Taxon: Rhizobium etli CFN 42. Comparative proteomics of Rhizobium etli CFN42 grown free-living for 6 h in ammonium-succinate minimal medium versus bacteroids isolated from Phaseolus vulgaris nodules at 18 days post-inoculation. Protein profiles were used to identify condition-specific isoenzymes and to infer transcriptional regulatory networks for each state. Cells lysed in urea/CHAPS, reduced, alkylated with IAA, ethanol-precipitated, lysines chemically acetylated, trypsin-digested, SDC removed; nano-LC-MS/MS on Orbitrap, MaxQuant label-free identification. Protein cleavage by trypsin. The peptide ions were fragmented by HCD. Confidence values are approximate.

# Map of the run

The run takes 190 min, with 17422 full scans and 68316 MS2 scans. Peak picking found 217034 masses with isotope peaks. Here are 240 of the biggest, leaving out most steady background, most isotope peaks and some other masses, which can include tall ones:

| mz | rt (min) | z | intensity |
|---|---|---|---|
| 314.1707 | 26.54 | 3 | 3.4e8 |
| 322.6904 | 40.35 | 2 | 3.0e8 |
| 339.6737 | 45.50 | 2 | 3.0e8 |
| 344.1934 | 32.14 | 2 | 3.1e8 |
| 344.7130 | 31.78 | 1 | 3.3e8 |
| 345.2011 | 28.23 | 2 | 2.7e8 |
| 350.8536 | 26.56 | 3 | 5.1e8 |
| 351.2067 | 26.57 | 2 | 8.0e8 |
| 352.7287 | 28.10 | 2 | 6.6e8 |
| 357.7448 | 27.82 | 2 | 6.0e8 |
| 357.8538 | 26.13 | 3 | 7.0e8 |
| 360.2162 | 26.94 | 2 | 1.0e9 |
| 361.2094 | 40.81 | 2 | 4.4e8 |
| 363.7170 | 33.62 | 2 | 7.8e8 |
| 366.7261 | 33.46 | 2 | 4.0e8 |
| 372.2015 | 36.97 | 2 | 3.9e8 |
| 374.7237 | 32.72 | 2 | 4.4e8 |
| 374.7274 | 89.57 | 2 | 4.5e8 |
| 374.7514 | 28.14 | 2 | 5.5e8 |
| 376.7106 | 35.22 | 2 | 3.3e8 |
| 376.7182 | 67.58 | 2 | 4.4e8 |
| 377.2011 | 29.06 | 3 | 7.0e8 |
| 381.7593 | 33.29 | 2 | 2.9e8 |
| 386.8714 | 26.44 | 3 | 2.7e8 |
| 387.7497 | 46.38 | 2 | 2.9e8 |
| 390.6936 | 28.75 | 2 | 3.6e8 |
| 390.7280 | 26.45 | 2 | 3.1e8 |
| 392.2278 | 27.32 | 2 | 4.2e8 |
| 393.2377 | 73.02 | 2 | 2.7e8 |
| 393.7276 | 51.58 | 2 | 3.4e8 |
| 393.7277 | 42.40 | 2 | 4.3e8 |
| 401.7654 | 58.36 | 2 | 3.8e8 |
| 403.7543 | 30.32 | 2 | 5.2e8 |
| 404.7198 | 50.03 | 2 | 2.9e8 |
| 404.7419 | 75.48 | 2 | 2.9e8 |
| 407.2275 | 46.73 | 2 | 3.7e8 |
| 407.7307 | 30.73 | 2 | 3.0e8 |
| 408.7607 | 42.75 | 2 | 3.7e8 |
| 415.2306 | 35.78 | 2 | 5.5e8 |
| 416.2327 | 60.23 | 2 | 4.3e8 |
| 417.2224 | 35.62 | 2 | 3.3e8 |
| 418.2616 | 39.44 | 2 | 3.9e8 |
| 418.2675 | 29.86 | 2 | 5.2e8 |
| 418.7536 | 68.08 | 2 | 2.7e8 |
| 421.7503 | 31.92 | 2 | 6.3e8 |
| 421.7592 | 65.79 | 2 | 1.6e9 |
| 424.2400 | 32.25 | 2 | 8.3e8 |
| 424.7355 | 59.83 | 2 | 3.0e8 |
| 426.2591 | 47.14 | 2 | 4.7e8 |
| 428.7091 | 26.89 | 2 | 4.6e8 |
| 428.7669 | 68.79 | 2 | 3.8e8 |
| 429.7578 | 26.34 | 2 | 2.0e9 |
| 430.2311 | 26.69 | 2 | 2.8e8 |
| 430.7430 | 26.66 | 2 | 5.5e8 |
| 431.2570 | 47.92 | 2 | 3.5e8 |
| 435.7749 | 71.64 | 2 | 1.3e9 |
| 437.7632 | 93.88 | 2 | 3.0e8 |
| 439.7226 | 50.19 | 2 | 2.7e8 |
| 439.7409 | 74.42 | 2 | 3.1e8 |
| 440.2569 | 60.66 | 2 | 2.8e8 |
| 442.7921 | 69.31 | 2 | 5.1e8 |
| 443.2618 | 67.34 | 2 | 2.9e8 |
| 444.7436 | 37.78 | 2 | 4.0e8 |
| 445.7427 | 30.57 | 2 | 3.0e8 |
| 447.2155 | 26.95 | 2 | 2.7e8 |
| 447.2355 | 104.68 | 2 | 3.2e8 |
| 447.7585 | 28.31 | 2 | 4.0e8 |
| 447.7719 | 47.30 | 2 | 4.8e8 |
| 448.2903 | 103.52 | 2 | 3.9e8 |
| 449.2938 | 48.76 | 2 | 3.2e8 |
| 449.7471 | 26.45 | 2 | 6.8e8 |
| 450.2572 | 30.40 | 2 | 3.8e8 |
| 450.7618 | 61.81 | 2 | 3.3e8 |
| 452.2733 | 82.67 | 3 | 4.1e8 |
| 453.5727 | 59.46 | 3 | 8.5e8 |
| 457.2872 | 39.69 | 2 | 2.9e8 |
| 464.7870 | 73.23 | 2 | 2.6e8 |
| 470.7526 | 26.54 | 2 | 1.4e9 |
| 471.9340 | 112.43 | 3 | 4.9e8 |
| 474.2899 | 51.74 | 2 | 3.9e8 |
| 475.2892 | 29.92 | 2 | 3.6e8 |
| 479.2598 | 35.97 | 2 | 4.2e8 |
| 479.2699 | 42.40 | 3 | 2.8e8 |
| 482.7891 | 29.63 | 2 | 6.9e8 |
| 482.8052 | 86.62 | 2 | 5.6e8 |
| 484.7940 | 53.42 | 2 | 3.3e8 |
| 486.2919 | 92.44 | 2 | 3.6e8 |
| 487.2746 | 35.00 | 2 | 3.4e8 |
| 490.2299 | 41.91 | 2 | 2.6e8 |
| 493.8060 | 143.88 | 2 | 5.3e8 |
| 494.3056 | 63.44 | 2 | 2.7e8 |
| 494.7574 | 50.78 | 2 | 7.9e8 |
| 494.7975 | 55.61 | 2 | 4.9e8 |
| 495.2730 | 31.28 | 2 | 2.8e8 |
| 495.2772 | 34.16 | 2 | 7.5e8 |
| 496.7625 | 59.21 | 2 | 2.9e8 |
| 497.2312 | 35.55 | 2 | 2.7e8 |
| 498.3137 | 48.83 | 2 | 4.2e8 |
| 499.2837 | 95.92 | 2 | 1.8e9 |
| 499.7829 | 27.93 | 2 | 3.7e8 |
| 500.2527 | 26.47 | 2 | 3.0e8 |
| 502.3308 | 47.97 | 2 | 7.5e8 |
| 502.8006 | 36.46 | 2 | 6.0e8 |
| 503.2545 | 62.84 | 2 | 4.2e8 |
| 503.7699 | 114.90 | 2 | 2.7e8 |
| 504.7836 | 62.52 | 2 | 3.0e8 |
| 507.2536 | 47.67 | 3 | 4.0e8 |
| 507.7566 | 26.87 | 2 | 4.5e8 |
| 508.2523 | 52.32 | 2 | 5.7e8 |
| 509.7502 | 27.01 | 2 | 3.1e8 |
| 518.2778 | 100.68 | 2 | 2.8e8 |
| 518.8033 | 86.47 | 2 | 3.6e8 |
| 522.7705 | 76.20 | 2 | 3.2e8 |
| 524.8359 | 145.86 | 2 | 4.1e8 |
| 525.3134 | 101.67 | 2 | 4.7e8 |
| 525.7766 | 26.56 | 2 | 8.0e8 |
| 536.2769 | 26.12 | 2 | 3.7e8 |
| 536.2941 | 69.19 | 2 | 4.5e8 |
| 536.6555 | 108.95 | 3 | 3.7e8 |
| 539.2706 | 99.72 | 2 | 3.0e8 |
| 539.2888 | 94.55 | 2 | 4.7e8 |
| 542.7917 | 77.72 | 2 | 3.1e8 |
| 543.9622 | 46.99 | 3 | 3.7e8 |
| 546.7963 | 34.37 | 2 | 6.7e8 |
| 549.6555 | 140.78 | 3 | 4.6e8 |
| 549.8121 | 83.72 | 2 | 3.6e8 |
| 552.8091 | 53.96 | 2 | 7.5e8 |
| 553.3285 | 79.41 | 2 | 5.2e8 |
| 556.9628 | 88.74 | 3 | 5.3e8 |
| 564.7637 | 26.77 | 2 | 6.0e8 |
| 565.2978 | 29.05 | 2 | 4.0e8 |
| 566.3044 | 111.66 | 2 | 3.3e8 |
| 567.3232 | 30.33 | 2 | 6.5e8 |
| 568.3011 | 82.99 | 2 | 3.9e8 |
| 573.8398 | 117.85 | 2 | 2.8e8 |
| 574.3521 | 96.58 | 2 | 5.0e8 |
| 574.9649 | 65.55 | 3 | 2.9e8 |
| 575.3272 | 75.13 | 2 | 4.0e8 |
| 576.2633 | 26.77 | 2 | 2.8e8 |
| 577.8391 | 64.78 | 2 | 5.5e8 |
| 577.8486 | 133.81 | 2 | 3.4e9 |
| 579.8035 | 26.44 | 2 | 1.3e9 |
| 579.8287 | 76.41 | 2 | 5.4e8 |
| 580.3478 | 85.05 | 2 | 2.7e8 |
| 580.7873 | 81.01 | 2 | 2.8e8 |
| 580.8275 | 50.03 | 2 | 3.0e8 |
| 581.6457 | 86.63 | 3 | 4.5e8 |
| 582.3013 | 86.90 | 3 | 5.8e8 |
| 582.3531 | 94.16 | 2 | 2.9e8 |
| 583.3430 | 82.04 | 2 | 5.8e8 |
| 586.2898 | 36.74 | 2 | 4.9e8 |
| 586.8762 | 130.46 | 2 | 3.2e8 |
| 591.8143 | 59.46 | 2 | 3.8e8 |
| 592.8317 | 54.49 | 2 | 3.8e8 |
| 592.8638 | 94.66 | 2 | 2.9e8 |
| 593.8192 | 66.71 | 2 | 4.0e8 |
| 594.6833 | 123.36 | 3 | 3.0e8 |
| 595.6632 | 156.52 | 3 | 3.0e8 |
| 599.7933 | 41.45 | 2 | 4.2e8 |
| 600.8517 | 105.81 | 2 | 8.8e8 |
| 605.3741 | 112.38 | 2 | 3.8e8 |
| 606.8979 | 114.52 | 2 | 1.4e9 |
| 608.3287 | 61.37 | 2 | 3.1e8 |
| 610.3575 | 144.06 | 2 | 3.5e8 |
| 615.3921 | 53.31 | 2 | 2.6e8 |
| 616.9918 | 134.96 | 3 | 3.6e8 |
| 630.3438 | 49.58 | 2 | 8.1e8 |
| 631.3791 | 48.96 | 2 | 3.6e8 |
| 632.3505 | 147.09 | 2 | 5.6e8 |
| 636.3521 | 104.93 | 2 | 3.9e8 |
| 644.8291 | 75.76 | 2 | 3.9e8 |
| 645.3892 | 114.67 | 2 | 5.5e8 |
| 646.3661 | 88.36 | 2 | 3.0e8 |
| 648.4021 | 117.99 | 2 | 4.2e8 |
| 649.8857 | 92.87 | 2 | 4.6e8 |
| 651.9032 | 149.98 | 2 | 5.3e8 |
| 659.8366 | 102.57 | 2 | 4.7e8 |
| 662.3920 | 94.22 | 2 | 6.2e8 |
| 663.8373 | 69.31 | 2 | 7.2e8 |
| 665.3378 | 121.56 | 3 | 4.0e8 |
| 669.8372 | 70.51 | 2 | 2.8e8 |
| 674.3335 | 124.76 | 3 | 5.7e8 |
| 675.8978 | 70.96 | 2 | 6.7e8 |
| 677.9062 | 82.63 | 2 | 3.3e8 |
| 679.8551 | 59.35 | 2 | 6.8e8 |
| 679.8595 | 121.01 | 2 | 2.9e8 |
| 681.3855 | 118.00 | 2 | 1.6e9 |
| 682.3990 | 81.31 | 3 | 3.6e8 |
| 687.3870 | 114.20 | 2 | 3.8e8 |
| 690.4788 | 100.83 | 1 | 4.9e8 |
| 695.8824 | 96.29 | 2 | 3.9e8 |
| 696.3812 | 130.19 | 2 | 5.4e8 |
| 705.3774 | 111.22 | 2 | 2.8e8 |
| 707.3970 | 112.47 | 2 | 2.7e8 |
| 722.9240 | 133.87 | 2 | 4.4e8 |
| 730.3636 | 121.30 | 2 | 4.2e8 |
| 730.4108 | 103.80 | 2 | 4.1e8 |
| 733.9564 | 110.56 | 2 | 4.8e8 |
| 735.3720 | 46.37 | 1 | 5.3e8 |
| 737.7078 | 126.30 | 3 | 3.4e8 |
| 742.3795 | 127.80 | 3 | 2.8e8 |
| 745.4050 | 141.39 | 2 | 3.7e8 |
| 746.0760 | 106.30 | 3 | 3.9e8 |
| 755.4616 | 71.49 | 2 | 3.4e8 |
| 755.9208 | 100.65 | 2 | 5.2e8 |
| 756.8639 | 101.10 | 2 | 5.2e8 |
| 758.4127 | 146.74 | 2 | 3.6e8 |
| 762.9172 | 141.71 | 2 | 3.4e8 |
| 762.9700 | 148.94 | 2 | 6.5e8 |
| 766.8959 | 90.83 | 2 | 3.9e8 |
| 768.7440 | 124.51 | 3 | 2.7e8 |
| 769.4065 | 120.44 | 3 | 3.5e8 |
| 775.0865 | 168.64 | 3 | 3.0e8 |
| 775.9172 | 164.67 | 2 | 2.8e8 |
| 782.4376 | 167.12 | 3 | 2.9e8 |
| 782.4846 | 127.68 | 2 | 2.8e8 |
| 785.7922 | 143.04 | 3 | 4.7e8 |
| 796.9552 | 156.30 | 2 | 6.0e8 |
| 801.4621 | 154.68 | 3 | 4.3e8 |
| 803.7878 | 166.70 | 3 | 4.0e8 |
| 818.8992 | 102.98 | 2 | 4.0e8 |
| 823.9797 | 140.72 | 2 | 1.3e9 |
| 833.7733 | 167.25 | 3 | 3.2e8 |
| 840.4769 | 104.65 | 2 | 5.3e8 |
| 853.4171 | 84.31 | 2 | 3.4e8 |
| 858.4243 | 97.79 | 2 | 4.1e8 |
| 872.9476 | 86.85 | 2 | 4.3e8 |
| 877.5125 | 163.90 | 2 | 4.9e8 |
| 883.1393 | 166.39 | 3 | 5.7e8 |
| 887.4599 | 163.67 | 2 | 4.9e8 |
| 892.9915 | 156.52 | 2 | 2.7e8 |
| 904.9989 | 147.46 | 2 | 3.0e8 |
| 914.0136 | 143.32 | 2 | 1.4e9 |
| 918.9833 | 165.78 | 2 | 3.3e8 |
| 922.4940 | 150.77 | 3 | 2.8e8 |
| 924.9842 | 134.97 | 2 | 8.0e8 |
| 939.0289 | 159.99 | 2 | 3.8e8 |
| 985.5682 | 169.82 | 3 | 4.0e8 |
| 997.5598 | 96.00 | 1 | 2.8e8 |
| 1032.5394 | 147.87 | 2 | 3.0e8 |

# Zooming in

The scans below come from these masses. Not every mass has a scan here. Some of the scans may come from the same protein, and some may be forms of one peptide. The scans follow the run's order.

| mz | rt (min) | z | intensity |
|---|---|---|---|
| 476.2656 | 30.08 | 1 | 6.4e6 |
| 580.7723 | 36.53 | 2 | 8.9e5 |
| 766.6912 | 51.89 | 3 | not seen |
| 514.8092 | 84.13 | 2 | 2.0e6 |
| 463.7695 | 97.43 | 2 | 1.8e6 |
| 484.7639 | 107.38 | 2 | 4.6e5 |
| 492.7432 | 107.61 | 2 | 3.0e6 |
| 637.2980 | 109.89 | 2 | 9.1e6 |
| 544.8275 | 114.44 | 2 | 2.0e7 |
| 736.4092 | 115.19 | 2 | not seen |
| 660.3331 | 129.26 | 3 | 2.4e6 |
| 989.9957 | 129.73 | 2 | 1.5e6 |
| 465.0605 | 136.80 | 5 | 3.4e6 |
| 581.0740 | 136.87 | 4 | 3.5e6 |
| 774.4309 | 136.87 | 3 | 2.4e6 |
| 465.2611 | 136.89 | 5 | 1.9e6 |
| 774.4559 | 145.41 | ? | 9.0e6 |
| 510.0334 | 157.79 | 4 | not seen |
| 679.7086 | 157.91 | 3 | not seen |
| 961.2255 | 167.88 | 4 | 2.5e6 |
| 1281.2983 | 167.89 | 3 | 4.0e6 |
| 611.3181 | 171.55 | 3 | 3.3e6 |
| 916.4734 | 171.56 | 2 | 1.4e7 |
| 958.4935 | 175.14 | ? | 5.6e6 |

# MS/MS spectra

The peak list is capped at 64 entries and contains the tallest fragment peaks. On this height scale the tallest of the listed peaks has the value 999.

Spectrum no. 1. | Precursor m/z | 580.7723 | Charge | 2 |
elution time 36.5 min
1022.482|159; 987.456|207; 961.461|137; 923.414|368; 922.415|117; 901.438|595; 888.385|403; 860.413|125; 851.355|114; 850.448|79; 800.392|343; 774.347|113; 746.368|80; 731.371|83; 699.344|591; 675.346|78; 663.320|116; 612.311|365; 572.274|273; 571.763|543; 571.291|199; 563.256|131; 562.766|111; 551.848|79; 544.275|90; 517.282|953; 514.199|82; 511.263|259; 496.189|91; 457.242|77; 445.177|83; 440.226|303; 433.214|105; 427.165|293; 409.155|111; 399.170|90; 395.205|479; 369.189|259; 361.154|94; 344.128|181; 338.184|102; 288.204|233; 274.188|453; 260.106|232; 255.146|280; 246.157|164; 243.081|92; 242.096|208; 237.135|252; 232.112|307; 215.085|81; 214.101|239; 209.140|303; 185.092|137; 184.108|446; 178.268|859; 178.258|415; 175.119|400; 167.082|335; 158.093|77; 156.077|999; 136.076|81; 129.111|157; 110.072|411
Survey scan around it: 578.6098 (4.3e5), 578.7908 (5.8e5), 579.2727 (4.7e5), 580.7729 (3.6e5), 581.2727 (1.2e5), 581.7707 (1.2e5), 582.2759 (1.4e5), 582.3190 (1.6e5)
Best match: QMTTSTAANVH [firm]
Protein: Threonine synthase (thrC, Q2KBJ6)
Assignments: 156.077 = y1, 255.146 = y2, 369.189 = y3, 440.226 = y4, 511.263 = y5, 612.311 = y6, 699.344 = y7, 800.392 = y8, 901.438 = y9, 260.106 = b2, 361.154 = b3, 237.135 = y2-H2O, 242.096 = b2-H2O, 243.081 = b2-NH3, 344.128 = b3-NH3, 445.177 = b4-NH3, 774.347 = b8-H2O, 888.385 = b9-H2O, 987.456 = b10-H2O, 232.112 = a2, 571.763 = p-H2O 2+, 110.072 = H immonium

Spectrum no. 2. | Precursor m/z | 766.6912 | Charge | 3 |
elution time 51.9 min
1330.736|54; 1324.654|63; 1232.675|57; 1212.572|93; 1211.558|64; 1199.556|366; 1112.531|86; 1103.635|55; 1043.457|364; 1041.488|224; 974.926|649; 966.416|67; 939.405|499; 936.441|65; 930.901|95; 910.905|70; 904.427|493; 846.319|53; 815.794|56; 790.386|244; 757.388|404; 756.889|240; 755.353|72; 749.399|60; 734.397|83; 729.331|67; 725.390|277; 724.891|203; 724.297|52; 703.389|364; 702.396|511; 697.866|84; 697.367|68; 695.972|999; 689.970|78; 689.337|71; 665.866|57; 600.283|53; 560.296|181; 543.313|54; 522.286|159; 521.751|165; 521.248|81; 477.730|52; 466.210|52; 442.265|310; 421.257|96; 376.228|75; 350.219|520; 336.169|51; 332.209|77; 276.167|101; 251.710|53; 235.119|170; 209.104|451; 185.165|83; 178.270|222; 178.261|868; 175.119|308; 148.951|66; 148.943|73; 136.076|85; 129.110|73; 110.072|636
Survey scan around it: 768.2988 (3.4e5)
Best match: LVHAGAEEEYSAHNTEFHTR [firm]
Protein: Probable transcriptional regulator protein, GntR family (RHE_PE00116, Q2K0B0)
Assignments: 175.119 = y1, 276.167 = y2, 560.296 = y4, 689.337 = y5, 790.386 = y6, 904.427 = y7, 1041.488 = y8, 521.248 = y8 2+, 1112.531 = y9, 1199.556 = y10, 600.283 = y10 2+, 910.905 = y15 2+, 939.405 = y16 2+, 974.926 = y17 2+, 1043.457 = y18 2+, 695.972 = y18 3+, 350.219 = b3, 421.257 = b4, 936.441 = b9, 336.169 = y5-H2O 2+, 930.901 = y16-NH3 2+, 966.416 = y17-NH3 2+, 332.209 = b3-H2O, 185.165 = a2, 209.104 = int HA, 110.072 = H immonium, 136.076 = Y immonium

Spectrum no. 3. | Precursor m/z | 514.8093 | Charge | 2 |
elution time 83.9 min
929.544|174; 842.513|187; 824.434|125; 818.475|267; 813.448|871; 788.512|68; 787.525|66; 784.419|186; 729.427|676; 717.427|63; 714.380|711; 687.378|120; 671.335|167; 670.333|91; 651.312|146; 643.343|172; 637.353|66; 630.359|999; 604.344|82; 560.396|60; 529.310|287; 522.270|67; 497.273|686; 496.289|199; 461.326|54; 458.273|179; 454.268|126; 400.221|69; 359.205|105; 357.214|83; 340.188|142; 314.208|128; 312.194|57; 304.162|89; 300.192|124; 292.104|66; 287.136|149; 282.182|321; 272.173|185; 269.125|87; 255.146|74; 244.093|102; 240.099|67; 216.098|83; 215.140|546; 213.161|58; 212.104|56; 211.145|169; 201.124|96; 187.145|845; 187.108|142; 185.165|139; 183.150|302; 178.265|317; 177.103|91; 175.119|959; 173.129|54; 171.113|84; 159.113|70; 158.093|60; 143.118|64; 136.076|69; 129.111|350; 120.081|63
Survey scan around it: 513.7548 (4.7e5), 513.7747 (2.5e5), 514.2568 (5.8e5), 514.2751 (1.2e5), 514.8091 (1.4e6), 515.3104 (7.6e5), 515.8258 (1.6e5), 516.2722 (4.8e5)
Best match: VSIVTAVSPR [firm]
Protein: UPF0283 membrane protein RHE_CH02332 (RHE_CH02332, Q2K7S4) (or a close relative)
Assignments: 175.119 = y1, 272.173 = y2, 359.205 = y3, 458.273 = y4, 529.310 = y5, 630.359 = y6, 729.427 = y7, 842.513 = y8, 929.544 = y9, 187.108 = b2, 300.192 = b3, 158.093 = y1-NH3, 255.146 = y2-NH3, 282.182 = b3-H2O, 159.113 = a2, 314.208 = int IVT

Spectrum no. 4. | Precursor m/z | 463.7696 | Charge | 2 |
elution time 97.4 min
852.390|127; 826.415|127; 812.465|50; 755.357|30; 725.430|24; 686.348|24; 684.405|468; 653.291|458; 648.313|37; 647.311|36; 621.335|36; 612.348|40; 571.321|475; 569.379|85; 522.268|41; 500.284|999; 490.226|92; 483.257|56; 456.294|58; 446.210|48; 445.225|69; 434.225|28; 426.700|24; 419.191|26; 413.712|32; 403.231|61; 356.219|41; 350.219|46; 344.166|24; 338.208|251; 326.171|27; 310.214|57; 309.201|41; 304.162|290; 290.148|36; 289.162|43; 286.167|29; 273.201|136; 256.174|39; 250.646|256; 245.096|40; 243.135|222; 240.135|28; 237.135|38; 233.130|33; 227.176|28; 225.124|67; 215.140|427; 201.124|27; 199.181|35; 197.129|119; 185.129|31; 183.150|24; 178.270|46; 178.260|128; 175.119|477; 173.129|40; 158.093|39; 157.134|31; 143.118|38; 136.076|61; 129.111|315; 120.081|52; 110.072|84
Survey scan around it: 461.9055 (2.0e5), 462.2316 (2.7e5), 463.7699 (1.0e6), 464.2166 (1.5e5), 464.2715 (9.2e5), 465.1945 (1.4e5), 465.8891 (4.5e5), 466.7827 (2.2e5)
Best match: ELLAPLDR [firm]
Protein: UPF0283 membrane protein RHE_CH02332 (RHE_CH02332, Q2K7S4) (or a close relative)
Assignments: 175.119 = y1, 290.148 = y2, 403.231 = y3, 500.284 = y4, 250.646 = y4 2+, 571.321 = y5, 286.167 = y5 2+, 684.405 = y6, 243.135 = b2, 356.219 = b3, 158.093 = y1-NH3, 483.257 = y4-NH3, 225.124 = b2-H2O, 338.208 = b3-H2O, 215.140 = a2, 157.134 = int LA-CO, 185.129 = int LA, 199.181 = int LL-CO, 227.176 = int LL, 326.171 = int PLD

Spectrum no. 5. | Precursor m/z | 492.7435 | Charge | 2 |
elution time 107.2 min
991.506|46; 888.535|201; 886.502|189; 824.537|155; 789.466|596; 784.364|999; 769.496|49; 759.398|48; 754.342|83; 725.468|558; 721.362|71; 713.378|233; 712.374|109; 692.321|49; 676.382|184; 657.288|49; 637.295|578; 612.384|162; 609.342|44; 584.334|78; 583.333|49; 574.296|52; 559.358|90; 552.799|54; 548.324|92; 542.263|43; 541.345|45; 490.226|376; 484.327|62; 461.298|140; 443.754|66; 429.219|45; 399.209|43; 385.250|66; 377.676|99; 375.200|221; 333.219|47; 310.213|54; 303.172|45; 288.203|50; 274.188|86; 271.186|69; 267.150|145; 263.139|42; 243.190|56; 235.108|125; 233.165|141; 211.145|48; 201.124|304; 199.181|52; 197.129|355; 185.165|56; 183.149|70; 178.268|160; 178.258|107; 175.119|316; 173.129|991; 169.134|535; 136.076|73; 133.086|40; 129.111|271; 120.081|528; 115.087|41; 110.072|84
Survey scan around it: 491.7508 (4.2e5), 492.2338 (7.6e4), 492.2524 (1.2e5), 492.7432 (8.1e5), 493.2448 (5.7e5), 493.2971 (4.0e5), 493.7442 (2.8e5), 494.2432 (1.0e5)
Best match: unidentified

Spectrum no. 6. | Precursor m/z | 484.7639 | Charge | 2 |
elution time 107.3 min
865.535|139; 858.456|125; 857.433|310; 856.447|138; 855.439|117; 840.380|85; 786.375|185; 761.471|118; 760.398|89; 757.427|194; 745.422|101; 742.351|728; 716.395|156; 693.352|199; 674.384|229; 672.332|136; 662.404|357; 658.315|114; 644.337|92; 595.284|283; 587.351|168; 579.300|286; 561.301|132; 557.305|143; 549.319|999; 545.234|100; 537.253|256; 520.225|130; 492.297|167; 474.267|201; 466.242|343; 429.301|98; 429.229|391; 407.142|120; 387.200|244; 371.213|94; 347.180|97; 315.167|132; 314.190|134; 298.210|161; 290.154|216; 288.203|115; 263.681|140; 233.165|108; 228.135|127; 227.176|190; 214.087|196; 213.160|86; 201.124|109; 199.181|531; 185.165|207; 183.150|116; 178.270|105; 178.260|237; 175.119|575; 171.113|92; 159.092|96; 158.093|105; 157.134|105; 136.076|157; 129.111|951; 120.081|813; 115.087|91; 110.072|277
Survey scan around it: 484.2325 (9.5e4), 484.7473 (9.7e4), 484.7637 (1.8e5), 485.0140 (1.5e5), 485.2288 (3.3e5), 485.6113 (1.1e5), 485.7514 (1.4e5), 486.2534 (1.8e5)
Best match: LLFEAYGR [firm]
Protein: Threonine synthase (thrC, Q2KBJ6)
Assignments: 175.119 = y1, 466.242 = y4, 595.284 = y5, 742.351 = y6, 855.439 = y7, 227.176 = b2, 158.093 = y1-NH3, 199.181 = a2, 120.081 = F immonium, 136.076 = Y immonium

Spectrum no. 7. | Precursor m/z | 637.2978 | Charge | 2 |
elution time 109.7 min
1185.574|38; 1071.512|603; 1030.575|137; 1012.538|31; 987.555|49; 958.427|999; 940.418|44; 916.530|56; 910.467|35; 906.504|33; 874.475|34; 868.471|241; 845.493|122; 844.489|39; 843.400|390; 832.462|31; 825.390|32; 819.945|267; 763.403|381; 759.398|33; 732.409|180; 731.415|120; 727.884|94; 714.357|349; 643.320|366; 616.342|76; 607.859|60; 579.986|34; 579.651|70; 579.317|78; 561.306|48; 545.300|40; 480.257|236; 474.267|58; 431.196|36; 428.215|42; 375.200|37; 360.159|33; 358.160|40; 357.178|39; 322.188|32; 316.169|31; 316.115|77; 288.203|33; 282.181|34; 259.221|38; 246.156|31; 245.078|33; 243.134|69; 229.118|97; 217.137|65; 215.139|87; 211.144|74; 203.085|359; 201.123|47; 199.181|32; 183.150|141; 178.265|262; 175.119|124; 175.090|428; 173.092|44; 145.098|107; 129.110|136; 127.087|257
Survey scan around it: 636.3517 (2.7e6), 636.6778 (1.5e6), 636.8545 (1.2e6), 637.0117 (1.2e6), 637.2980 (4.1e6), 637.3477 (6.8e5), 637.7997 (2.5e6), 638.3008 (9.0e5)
Best match: AMIDEAYGTFR [firm]
Protein: Threonine synthase (thrC, Q2KBJ6)
Assignments: 175.119 = y1, 322.188 = y2, 480.257 = y4, 643.320 = y5, 714.357 = y6, 843.400 = y7, 958.427 = y8, 1071.512 = y9, 203.085 = b2, 316.169 = b3, 431.196 = b4, 825.390 = y7-H2O, 940.418 = y8-H2O, 175.090 = a2, 201.123 = int ID-CO, 229.118 = int ID, 245.078 = int DE, 316.115 = int DEA, 358.160 = int IDE, 360.159 = int MID

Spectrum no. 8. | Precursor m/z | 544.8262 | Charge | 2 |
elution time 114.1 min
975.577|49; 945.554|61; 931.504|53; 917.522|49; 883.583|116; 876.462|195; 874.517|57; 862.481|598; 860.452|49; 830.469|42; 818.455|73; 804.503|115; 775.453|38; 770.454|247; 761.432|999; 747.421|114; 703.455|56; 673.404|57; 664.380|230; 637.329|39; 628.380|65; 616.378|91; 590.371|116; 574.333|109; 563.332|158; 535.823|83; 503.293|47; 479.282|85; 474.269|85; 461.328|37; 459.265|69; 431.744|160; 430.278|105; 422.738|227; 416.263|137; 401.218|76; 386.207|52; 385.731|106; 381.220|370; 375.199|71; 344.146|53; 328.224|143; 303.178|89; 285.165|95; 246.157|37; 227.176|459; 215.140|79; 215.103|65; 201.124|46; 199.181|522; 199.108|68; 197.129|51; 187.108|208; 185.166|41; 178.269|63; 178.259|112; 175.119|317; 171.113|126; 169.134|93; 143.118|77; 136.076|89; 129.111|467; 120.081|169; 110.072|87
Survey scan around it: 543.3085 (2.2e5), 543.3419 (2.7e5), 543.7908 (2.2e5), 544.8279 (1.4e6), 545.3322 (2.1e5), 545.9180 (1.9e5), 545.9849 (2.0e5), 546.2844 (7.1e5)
Best match: LLTPTFIQR [firm]
Protein: Phosphoribosylglycinamide formyltransferase (purN, Q2KA46)
Assignments: 175.119 = y1, 303.178 = y2, 416.263 = y3, 563.332 = y4, 664.380 = y5, 761.432 = y6, 381.220 = y6 2+, 862.481 = y7, 431.744 = y7 2+, 227.176 = b2, 328.224 = b3, 422.738 = y7-H2O 2+, 479.282 = y8-H2O 2+, 199.181 = a2, 535.823 = p-H2O 2+, 171.113 = int TP-CO, 197.129 = int LT-H2O, 199.108 = int TP, 215.140 = int LT, 459.265 = int PTFI, 120.081 = F immonium

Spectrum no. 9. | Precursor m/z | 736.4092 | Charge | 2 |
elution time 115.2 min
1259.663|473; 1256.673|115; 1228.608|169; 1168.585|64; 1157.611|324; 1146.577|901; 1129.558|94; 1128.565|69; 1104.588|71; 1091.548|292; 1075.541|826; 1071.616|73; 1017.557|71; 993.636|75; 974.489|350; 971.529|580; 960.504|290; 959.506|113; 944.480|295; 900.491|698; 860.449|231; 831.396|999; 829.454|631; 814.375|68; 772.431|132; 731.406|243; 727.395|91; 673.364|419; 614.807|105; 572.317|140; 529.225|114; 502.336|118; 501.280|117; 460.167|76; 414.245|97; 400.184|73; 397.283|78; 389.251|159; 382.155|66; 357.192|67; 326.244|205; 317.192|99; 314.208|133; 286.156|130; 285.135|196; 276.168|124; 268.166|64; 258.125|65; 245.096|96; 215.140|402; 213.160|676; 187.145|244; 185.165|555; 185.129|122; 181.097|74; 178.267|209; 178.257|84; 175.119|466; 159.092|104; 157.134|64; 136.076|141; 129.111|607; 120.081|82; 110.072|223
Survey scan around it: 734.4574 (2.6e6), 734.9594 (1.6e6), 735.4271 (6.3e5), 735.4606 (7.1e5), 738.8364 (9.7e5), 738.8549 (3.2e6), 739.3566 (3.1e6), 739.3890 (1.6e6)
Best match: LVIATNENDILTR [firm]
Protein: Threonine synthase (thrC, Q2KBJ6)
Assignments: 175.119 = y1, 276.168 = y2, 389.251 = y3, 502.336 = y4, 731.406 = y6, 860.449 = y7, 974.489 = y8, 1075.541 = y9, 1146.577 = y10, 1259.663 = y11, 213.160 = b2, 326.244 = b3, 397.283 = b4, 1128.565 = y10-H2O, 1129.558 = y10-NH3, 185.165 = a2
Probable second peptide in the scan: TIVWAAGVTASPAAR (2+), giving 215.140 = b2, 314.208 = b3, 317.192 = y3, 414.245 = y4, 501.280 = y5, 572.317 = y6, 673.364 = y7, 772.431 = y8, 829.454 = y9, 900.491 = y10, 971.529 = y11, 1157.611 = y12, 1256.673 = y13

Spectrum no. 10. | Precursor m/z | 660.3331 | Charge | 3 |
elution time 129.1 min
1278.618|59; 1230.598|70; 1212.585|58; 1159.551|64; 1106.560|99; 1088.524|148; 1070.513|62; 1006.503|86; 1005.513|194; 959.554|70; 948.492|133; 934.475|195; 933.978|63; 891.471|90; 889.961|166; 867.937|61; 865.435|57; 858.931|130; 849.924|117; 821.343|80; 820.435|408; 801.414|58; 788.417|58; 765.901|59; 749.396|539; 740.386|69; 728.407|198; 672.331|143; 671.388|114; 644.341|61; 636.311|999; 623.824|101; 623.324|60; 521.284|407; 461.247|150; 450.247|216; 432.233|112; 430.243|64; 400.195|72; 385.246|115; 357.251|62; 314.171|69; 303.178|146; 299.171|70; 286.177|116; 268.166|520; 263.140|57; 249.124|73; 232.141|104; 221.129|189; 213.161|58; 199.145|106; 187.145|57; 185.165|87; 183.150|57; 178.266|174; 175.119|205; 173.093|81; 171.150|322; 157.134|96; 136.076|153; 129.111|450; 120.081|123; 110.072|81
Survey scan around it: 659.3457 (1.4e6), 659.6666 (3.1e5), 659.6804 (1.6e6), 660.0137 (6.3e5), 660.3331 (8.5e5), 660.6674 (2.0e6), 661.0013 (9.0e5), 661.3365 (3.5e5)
Best match: ATIVGATSGDTGGAAIDAFAGR [firm]
Protein: Threonine synthase (thrC, Q2KBJ6)
Assignments: 175.119 = y1, 232.141 = y2, 303.178 = y3, 450.247 = y4, 521.284 = y5, 636.311 = y6, 749.396 = y7, 820.435 = y8, 891.471 = y9, 948.492 = y10, 1005.513 = y11, 1106.560 = y12, 1278.618 = y14, 173.093 = b2, 286.177 = b3, 385.246 = b4, 1088.524 = b13, 1159.551 = b14, 1230.598 = b15, 432.233 = y4-H2O, 268.166 = b3-H2O, 1070.513 = b13-H2O, 1212.585 = b15-H2O, 357.251 = a4, 185.165 = int IV-CO, 213.161 = int IV, 120.081 = F immonium

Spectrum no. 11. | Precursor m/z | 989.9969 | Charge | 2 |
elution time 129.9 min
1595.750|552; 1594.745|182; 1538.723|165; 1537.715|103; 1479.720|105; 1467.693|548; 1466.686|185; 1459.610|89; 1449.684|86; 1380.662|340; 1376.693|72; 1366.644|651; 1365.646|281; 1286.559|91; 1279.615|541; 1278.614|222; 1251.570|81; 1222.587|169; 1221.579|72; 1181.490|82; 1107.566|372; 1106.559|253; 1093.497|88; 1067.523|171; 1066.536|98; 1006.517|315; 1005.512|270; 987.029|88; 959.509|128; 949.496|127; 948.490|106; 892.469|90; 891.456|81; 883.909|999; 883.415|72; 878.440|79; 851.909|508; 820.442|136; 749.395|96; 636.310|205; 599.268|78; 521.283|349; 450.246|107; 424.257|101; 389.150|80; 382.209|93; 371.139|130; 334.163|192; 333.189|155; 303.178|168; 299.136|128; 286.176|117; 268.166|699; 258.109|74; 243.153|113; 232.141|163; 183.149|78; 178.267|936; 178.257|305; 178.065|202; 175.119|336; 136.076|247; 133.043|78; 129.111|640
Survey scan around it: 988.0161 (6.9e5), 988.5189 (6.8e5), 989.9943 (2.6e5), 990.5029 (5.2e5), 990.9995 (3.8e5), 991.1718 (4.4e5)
The same neutral mass as scan 10, in a different charge state. The peaks in common include that scan's y4, y5, y6, y7, y10, y11, y12 and y14.
Best match: ATIVGATSGDTGGAAIDAFAGR [firm]
Protein: Threonine synthase (thrC, Q2KBJ6)
Assignments: 175.119 = y1, 232.141 = y2, 303.178 = y3, 450.246 = y4, 521.283 = y5, 636.310 = y6, 749.395 = y7, 948.490 = y10, 1005.512 = y11, 1106.559 = y12, 1221.579 = y13, 1278.614 = y14, 1365.646 = y15, 1466.686 = y16, 1537.715 = y17, 1594.745 = y18, 286.176 = b3, 268.166 = b3-H2O, 424.257 = b5-H2O, 949.496 = y10 iso1, 1006.517 = y11 iso1, 1538.723 = y17 iso1

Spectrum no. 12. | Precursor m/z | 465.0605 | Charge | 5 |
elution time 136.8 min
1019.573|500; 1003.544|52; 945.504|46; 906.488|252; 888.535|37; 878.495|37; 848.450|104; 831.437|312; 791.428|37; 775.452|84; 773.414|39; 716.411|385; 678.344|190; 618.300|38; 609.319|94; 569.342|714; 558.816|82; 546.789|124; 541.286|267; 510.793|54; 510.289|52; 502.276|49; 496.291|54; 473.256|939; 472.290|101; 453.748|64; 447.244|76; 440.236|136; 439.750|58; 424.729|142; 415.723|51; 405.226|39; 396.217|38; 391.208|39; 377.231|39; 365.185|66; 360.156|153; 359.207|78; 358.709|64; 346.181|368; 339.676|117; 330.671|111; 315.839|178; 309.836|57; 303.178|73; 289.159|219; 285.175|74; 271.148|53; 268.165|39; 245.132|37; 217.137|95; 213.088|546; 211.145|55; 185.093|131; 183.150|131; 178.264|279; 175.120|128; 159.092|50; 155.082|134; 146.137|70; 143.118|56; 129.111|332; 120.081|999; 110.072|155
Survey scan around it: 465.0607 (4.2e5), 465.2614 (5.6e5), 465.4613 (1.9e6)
Best match: MLNIHPSLLPLFPGLHTHQR [firm]
Protein: Phosphoribosylglycinamide formyltransferase (purN, Q2KA46)
Assignments: 175.120 = y1, 303.178 = y2, 440.236 = y3, 541.286 = y4, 271.148 = y4 2+, 678.344 = y5, 339.676 = y5 2+, 791.428 = y6, 396.217 = y6 2+, 848.450 = y7, 424.729 = y7 2+, 945.504 = y8, 473.256 = y8 2+, 315.839 = y8 3+, 546.789 = y9 2+, 245.132 = b2, 609.319 = b5, 906.488 = b8, 453.748 = b8 2+, 1019.573 = b9, 510.289 = b9 2+, 558.816 = b10 2+, 330.671 = y5-H2O 2+, 773.414 = y6-H2O, 415.723 = y7-H2O 2+, 217.137 = a2, 878.495 = a8, 155.082 = int PG, 183.150 = int LP-CO, 185.093 = int PS, 211.145 = int LP, 268.165 = int PGL, 405.226 = int PGLH, 110.072 = H immonium, 120.081 = F immonium, 510.793 = b9 2+ iso1

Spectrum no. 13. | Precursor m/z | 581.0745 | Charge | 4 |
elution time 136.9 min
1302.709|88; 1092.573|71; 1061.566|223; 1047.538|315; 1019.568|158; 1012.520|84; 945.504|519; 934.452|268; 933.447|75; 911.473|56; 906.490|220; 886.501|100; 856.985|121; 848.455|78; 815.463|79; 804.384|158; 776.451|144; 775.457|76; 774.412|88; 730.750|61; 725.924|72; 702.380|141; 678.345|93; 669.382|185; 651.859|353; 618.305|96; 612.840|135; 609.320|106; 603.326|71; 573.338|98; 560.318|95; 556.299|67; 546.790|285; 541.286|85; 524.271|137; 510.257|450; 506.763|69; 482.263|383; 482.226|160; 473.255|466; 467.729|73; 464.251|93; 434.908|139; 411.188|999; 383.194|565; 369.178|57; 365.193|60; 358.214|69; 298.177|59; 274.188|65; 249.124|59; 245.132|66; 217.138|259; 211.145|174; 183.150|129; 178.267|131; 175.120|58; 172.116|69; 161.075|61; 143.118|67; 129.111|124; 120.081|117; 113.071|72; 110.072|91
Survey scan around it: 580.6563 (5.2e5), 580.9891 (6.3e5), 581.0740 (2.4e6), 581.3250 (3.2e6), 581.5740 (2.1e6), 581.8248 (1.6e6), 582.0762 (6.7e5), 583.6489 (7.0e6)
The same neutral mass as scan 12, at another charge and at about the same time. The peaks in common include that scan's b9, y1, y4, y5, y7, y8, y8 2+ and y9 2+.
Best match: MLNIHPSLLPLFPGLHTHQR [firm]
Protein: Phosphoribosylglycinamide formyltransferase (purN, Q2KA46)
Assignments: 175.120 = y1, 541.286 = y4, 678.345 = y5, 848.455 = y7, 945.504 = y8, 473.255 = y8 2+, 1092.573 = y9, 546.790 = y9 2+, 1302.709 = y11, 651.859 = y11 2+, 434.908 = y11 3+, 856.985 = y15 2+, 730.750 = y19 3+, 245.132 = b2, 609.320 = b5, 906.490 = b8, 1019.568 = b9, 464.251 = y8-H2O 2+, 217.138 = a2, 298.177 = int PSL, 358.214 = int PLF, 365.193 = int NIH, 110.072 = H immonium, 120.081 = F immonium
Probable second peptide in the scan: GMTLLLVTHDVSLANR (3+), giving 560.318 = y5, 774.412 = y7, 911.473 = y8, 1012.520 = y9

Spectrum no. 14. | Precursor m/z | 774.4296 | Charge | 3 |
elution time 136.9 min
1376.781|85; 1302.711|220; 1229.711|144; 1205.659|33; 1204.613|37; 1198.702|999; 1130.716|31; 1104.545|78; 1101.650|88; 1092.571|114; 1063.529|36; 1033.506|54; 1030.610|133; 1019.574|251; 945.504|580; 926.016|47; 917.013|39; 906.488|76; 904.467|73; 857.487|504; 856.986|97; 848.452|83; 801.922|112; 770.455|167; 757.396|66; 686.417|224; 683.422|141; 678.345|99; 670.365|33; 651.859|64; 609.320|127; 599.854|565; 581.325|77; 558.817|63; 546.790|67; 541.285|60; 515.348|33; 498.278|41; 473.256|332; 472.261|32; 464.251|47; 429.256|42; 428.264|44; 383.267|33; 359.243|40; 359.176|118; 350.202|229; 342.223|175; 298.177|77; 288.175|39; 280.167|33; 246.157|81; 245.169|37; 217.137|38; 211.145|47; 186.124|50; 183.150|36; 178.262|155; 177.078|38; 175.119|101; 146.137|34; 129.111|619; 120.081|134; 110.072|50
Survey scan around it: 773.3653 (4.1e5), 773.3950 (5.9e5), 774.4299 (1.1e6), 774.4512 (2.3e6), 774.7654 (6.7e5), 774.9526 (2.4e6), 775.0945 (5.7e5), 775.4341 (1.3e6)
Same neutral mass as scan 12, in a different charge state and at about the same time. The peaks in common include that scan's b10 2+, y1, y4, y5, y7, y8, y8 2+ and y9 2+.
Best match: MLNIHPSLLPLFPGLHTHQR [firm]
Protein: Phosphoribosylglycinamide formyltransferase (purN, Q2KA46)
Assignments: 175.119 = y1, 541.285 = y4, 678.345 = y5, 848.452 = y7, 945.504 = y8, 473.256 = y8 2+, 1092.571 = y9, 546.790 = y9 2+, 1205.659 = y10, 1302.711 = y11, 651.859 = y11 2+, 856.986 = y15 2+, 359.176 = b3, 472.261 = b4, 609.320 = b5, 906.488 = b8, 1019.574 = b9, 558.817 = b10 2+, 1229.711 = b11, 1376.781 = b12, 464.251 = y8-H2O 2+, 217.137 = a2, 581.325 = a5, 280.167 = int PSL-H2O, 298.177 = int PSL, 110.072 = H immonium, 120.081 = F immonium

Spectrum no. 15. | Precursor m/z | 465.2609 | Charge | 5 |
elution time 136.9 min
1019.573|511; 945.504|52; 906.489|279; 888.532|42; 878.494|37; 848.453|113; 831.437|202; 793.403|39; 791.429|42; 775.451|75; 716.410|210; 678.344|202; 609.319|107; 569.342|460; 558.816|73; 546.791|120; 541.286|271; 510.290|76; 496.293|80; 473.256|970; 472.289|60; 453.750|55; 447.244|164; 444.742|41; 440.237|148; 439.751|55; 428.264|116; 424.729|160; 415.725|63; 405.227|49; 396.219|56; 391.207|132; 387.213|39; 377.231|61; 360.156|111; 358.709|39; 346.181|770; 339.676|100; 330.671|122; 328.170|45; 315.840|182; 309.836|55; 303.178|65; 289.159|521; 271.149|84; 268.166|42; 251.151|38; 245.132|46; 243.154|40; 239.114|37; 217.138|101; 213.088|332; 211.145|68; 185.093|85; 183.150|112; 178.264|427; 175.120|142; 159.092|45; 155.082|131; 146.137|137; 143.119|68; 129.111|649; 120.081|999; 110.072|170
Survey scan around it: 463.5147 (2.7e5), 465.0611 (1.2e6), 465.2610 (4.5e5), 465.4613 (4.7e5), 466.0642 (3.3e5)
Best match: MLNIHPSLLPLFPGLHTHQR picked at isotope +1 [firm]
Protein: Phosphoribosylglycinamide formyltransferase (purN, Q2KA46)
Assignments: 175.120 = y1, 303.178 = y2, 440.237 = y3, 541.286 = y4, 271.149 = y4 2+, 678.344 = y5, 339.676 = y5 2+, 791.429 = y6, 396.219 = y6 2+, 848.453 = y7, 424.729 = y7 2+, 945.504 = y8, 473.256 = y8 2+, 315.840 = y8 3+, 546.791 = y9 2+, 245.132 = b2, 609.319 = b5, 793.403 = b7, 906.489 = b8, 453.750 = b8 2+, 1019.573 = b9, 510.290 = b9 2+, 558.816 = b10 2+, 330.671 = y5-H2O 2+, 387.213 = y6-H2O 2+, 415.725 = y7-H2O 2+, 444.742 = b8-H2O 2+, 217.138 = a2, 878.494 = a8, 155.082 = int PG, 183.150 = int LP-CO, 185.093 = int PS, 211.145 = int LP, 239.114 = int HT, 251.151 = int IH, 268.166 = int PGL, 405.227 = int PGLH, 110.072 = H immonium, 120.081 = F immonium

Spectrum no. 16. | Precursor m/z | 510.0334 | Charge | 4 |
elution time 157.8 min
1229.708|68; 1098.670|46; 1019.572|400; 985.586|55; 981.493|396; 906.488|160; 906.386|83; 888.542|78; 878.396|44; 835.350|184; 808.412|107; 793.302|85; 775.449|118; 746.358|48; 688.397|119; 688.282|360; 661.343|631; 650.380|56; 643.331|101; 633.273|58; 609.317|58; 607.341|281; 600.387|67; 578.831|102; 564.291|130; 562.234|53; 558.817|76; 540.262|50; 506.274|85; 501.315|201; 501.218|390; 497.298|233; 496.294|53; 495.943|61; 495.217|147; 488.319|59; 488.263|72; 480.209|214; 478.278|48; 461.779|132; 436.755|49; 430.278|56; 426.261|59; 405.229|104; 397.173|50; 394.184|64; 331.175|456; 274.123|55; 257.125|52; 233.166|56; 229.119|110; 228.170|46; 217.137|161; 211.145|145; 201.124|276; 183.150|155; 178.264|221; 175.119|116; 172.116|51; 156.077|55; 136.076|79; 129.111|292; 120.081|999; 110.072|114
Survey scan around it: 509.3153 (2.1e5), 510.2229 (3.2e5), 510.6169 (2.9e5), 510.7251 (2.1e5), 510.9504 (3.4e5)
Relative to scan 12, this peptide measures about 284.16 Da lighter. Shared peaks include scan 12's b5, b8, b9 and b10 2+. Moved by the same mass: scan 12's y3 to 156.077 (y1 here), y4 to 257.125 (y2 here), y5 to 394.184 (y3 here), y7 to 564.291 (y5 here), y8 to 661.343 (y6 here).
Best match: MLNIHPSLLPLFPGLHTH [firm]
Protein: Phosphoribosylglycinamide formyltransferase (purN, Q2KA46)
Assignments: 156.077 = y1, 257.125 = y2, 394.184 = y3, 564.291 = y5, 661.343 = y6, 331.175 = y6 2+, 808.412 = y7, 609.317 = b5, 906.488 = b8, 1019.572 = b9, 558.817 = b10 2+, 1229.708 = b11, 643.331 = y6-H2O, 217.137 = a2, 478.278 = int LNIH, 506.274 = int PGLHT, 110.072 = H immonium, 120.081 = F immonium

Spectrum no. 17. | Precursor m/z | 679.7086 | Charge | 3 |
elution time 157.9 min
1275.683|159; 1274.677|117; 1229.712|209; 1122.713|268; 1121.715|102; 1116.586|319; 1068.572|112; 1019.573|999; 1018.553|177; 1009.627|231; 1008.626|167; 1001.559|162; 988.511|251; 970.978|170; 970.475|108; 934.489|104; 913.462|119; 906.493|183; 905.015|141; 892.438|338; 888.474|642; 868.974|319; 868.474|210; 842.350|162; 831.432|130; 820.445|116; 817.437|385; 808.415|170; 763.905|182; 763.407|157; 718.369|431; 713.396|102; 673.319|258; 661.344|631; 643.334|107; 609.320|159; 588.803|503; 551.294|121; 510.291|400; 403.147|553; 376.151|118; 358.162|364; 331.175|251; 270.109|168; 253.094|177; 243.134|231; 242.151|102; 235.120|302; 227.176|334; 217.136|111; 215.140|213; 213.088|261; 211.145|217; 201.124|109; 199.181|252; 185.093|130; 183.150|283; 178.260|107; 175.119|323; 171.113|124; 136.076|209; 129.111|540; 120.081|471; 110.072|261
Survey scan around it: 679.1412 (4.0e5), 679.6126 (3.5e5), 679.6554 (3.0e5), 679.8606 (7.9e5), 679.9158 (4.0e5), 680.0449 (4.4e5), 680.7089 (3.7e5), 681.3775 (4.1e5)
The same neutral mass as scan 16, at another charge and at about the same time. Shared peaks include that scan's b5, b8, b9, b11, y6, y6 2+ and y7.
Best match: MLNIHPSLLPLFPGLHTH [fair]
Protein: Phosphoribosylglycinamide formyltransferase (purN, Q2KA46), if the peptide is right
Assignments: 661.344 = y6, 331.175 = y6 2+, 808.415 = y7, 1018.553 = y9, 609.320 = b5, 906.493 = b8, 1019.573 = b9, 510.291 = b9 2+, 1229.712 = b11, 643.334 = y6-H2O, 888.474 = b8-H2O, 1001.559 = b9-H2O, 217.136 = a2, 110.072 = H immonium, 120.081 = F immonium

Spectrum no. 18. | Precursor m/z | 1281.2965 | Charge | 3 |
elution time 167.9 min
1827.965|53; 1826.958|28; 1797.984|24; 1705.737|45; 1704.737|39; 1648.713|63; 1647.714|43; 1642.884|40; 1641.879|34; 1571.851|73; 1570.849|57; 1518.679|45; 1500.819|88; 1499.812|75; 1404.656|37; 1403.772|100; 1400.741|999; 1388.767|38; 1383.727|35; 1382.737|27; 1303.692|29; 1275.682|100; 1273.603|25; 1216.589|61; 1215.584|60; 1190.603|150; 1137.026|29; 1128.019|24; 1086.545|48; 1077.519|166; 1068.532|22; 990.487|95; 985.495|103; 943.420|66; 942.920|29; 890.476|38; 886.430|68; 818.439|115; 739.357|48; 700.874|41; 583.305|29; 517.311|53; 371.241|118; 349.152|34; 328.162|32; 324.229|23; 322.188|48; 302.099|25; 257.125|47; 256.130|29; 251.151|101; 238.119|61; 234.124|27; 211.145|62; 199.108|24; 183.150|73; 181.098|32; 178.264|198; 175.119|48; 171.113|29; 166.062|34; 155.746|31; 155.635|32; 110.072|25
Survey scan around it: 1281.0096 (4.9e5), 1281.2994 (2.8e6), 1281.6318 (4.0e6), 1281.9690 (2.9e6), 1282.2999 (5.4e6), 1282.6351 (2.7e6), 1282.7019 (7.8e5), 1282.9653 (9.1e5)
Best match: IAGC[Carbamidomethyl]TVHFVTEGMDEGPTIGQAAVPILSGDTAESLAAR [firm]
Protein: Phosphoribosylglycinamide formyltransferase (purN, Q2KA46)
Assignments: 175.119 = y1, 517.311 = y5, 818.439 = y8, 990.487 = y10, 1077.519 = y11, 1190.603 = y12, 1303.692 = y13, 1400.741 = y14, 700.874 = y14 2+, 1499.812 = y15, 1570.849 = y16, 1641.879 = y17, 1826.958 = y19, 739.357 = b7, 886.430 = b8, 985.495 = b9, 1086.545 = b10, 1215.584 = b11, 1518.679 = b14, 1647.714 = b15, 1704.737 = b16, 1382.737 = y14-H2O, 1068.532 = b10-H2O, 942.920 = b18-H2O 2+, 1128.019 = b22-NH3 2+, 171.113 = int IG, 181.098 = int PT-H2O, 183.150 = int PI-CO, 199.108 = int PT, 211.145 = int PI, 238.119 = int GPT-H2O, 256.130 = int GPT, 257.125 = int GQA, 302.099 = int DEG, 324.229 = int PIL, 328.162 = int GQAA, 110.072 = H immonium, 1216.589 = b11 iso1, 1500.819 = y15 iso1, 1571.851 = y16 iso1, 1642.884 = y17 iso1, 1648.713 = b15 iso1, 1705.737 = b16 iso1, 1827.965 = y19 iso1

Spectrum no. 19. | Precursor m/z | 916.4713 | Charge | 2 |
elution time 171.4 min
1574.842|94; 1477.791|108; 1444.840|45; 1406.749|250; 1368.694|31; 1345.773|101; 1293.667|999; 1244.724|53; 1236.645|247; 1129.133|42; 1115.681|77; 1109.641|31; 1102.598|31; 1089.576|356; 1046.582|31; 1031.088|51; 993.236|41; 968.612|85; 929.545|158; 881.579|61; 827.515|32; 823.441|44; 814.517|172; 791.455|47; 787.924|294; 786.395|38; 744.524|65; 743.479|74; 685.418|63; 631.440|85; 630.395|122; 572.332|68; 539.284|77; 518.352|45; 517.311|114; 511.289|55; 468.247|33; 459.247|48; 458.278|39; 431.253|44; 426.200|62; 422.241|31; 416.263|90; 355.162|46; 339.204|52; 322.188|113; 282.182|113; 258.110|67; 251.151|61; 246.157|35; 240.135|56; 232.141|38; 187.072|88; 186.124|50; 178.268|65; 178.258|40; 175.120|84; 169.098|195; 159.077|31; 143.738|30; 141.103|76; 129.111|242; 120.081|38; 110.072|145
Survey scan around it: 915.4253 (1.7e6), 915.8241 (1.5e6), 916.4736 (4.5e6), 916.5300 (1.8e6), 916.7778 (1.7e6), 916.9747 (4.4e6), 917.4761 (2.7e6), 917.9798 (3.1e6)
Best match: GEAPALGFC[Carbamidomethyl]DALLTGLAR [firm]
Protein: Threonine synthase (thrC, Q2KBJ6)
Assignments: 175.120 = y1, 246.157 = y2, 416.263 = y4, 517.311 = y5, 630.395 = y6, 743.479 = y7, 814.517 = y8, 929.545 = y9, 1089.576 = y10, 1236.645 = y11, 1293.667 = y12, 1406.749 = y13, 1477.791 = y14, 1574.842 = y15, 787.924 = y15 2+, 823.441 = y16 2+, 187.072 = b2, 258.110 = b3, 355.162 = b4, 426.200 = b5, 539.284 = b6, 159.077 = a2, 511.289 = a6, 141.103 = int AP-CO, 169.098 = int AP, 240.135 = int APA, 282.182 = int PAL, 339.204 = int PALG, 120.081 = F immonium

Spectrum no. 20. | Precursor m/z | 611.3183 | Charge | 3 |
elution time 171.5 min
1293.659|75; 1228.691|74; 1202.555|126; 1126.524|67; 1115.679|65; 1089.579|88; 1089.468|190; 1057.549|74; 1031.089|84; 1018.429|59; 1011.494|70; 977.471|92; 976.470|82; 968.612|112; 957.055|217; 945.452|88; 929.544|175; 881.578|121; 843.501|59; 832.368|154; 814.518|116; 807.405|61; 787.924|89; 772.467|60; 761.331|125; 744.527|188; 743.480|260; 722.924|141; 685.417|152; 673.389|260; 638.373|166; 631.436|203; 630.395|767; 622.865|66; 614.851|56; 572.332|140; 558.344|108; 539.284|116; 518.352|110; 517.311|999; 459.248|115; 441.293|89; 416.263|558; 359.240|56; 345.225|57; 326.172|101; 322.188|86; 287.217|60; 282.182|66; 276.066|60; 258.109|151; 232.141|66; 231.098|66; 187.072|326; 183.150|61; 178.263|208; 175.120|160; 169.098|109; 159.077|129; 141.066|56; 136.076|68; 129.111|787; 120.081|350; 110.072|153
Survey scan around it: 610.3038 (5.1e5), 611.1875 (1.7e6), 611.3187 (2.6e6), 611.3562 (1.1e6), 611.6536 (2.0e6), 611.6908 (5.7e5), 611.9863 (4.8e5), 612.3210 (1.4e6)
Same neutral mass as scan 19, at another charge and at about the same time. The peaks in common include scan 19's y5, y6, y7, y8, y9, y10, y12 and y15 2+.
Best match: GEAPALGFC[Carbamidomethyl]DALLTGLAR [firm]
Protein: Threonine synthase (thrC, Q2KBJ6)
Assignments: 175.120 = y1, 359.240 = y3, 416.263 = y4, 517.311 = y5, 630.395 = y6, 743.480 = y7, 814.518 = y8, 929.544 = y9, 1089.579 = y10, 1293.659 = y12, 787.924 = y15 2+, 187.072 = b2, 258.109 = b3, 539.284 = b6, 1018.429 = b10, 1089.468 = b11, 1202.555 = b12, 159.077 = a2, 169.098 = int AP, 276.066 = int C[Carbamidomethyl]D, 282.182 = int PAL, 120.081 = F immonium

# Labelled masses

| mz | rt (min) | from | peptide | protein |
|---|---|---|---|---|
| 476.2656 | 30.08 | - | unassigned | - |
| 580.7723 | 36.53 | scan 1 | QMTTSTAANVH | thrC |
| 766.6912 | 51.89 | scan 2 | LVHAGAEEEYSAHNTEFHTR | Probable transcriptional regulator protein, GntR family (Q2K0B0) |
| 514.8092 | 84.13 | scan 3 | VSIVTAVSPR | RHE_CH02332 (or a close relative) |
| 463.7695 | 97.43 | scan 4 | ELLAPLDR | RHE_CH02332 (or a close relative) |
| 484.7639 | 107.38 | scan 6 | LLFEAYGR | thrC |
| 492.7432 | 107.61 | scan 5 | unassigned | - |
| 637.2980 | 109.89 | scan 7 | AMIDEAYGTFR | thrC |
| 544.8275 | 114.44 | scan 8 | LLTPTFIQR | purN |
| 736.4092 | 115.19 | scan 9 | LVIATNENDILTR | thrC |
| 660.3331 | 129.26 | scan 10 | ATIVGATSGDTGGAAIDAFAGR | thrC |
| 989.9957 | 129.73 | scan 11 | ATIVGATSGDTGGAAIDAFAGR | thrC |
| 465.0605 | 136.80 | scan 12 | MLNIHPSLLPLFPGLHTHQR | purN |
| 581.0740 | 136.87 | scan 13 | MLNIHPSLLPLFPGLHTHQR | purN |
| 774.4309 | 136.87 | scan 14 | MLNIHPSLLPLFPGLHTHQR | purN |
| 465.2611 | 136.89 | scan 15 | MLNIHPSLLPLFPGLHTHQR picked at isotope +1 | purN |
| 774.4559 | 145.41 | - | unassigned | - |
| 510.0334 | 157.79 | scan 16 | MLNIHPSLLPLFPGLHTH | purN |
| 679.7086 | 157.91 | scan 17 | MLNIHPSLLPLFPGLHTH (uncertain) | purN, if the peptide is right |
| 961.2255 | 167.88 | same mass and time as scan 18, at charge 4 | IAGC[Carbamidomethyl]TVHFVTEGMDEGPTIGQAAVPILSGDTAESLAAR | purN |
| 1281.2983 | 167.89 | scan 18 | IAGC[Carbamidomethyl]TVHFVTEGMDEGPTIGQAAVPILSGDTAESLAAR | purN |
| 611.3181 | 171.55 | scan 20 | GEAPALGFC[Carbamidomethyl]DALLTGLAR | thrC |
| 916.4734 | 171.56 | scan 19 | GEAPALGFC[Carbamidomethyl]DALLTGLAR | thrC |
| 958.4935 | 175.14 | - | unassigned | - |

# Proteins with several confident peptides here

- Scans 1, 6, 7, 9, 10, 11, 19 and 20: 6 peptides of Threonine synthase (thrC, Q2KBJ6). These scans cover residues 11-28, 77-87, 137-158, 179-189, 279-291 and 322-329 of its 474 residues.
- Scans 3 and 4: 2 peptides of UPF0283 membrane protein RHE_CH02332 (RHE_CH02332, Q2K7S4). These scans cover residues 206-213 and 226-235 of its 359 residues. Each could also come from a close relative.
- Scans 8, 12, 13, 14, 15, 16 and 18: 4 peptides of Phosphoribosylglycinamide formyltransferase (purN, Q2KA46). These scans cover residues 78-86, 91-110 and 118-155 of its 205 residues. Scan 17 may belong here too.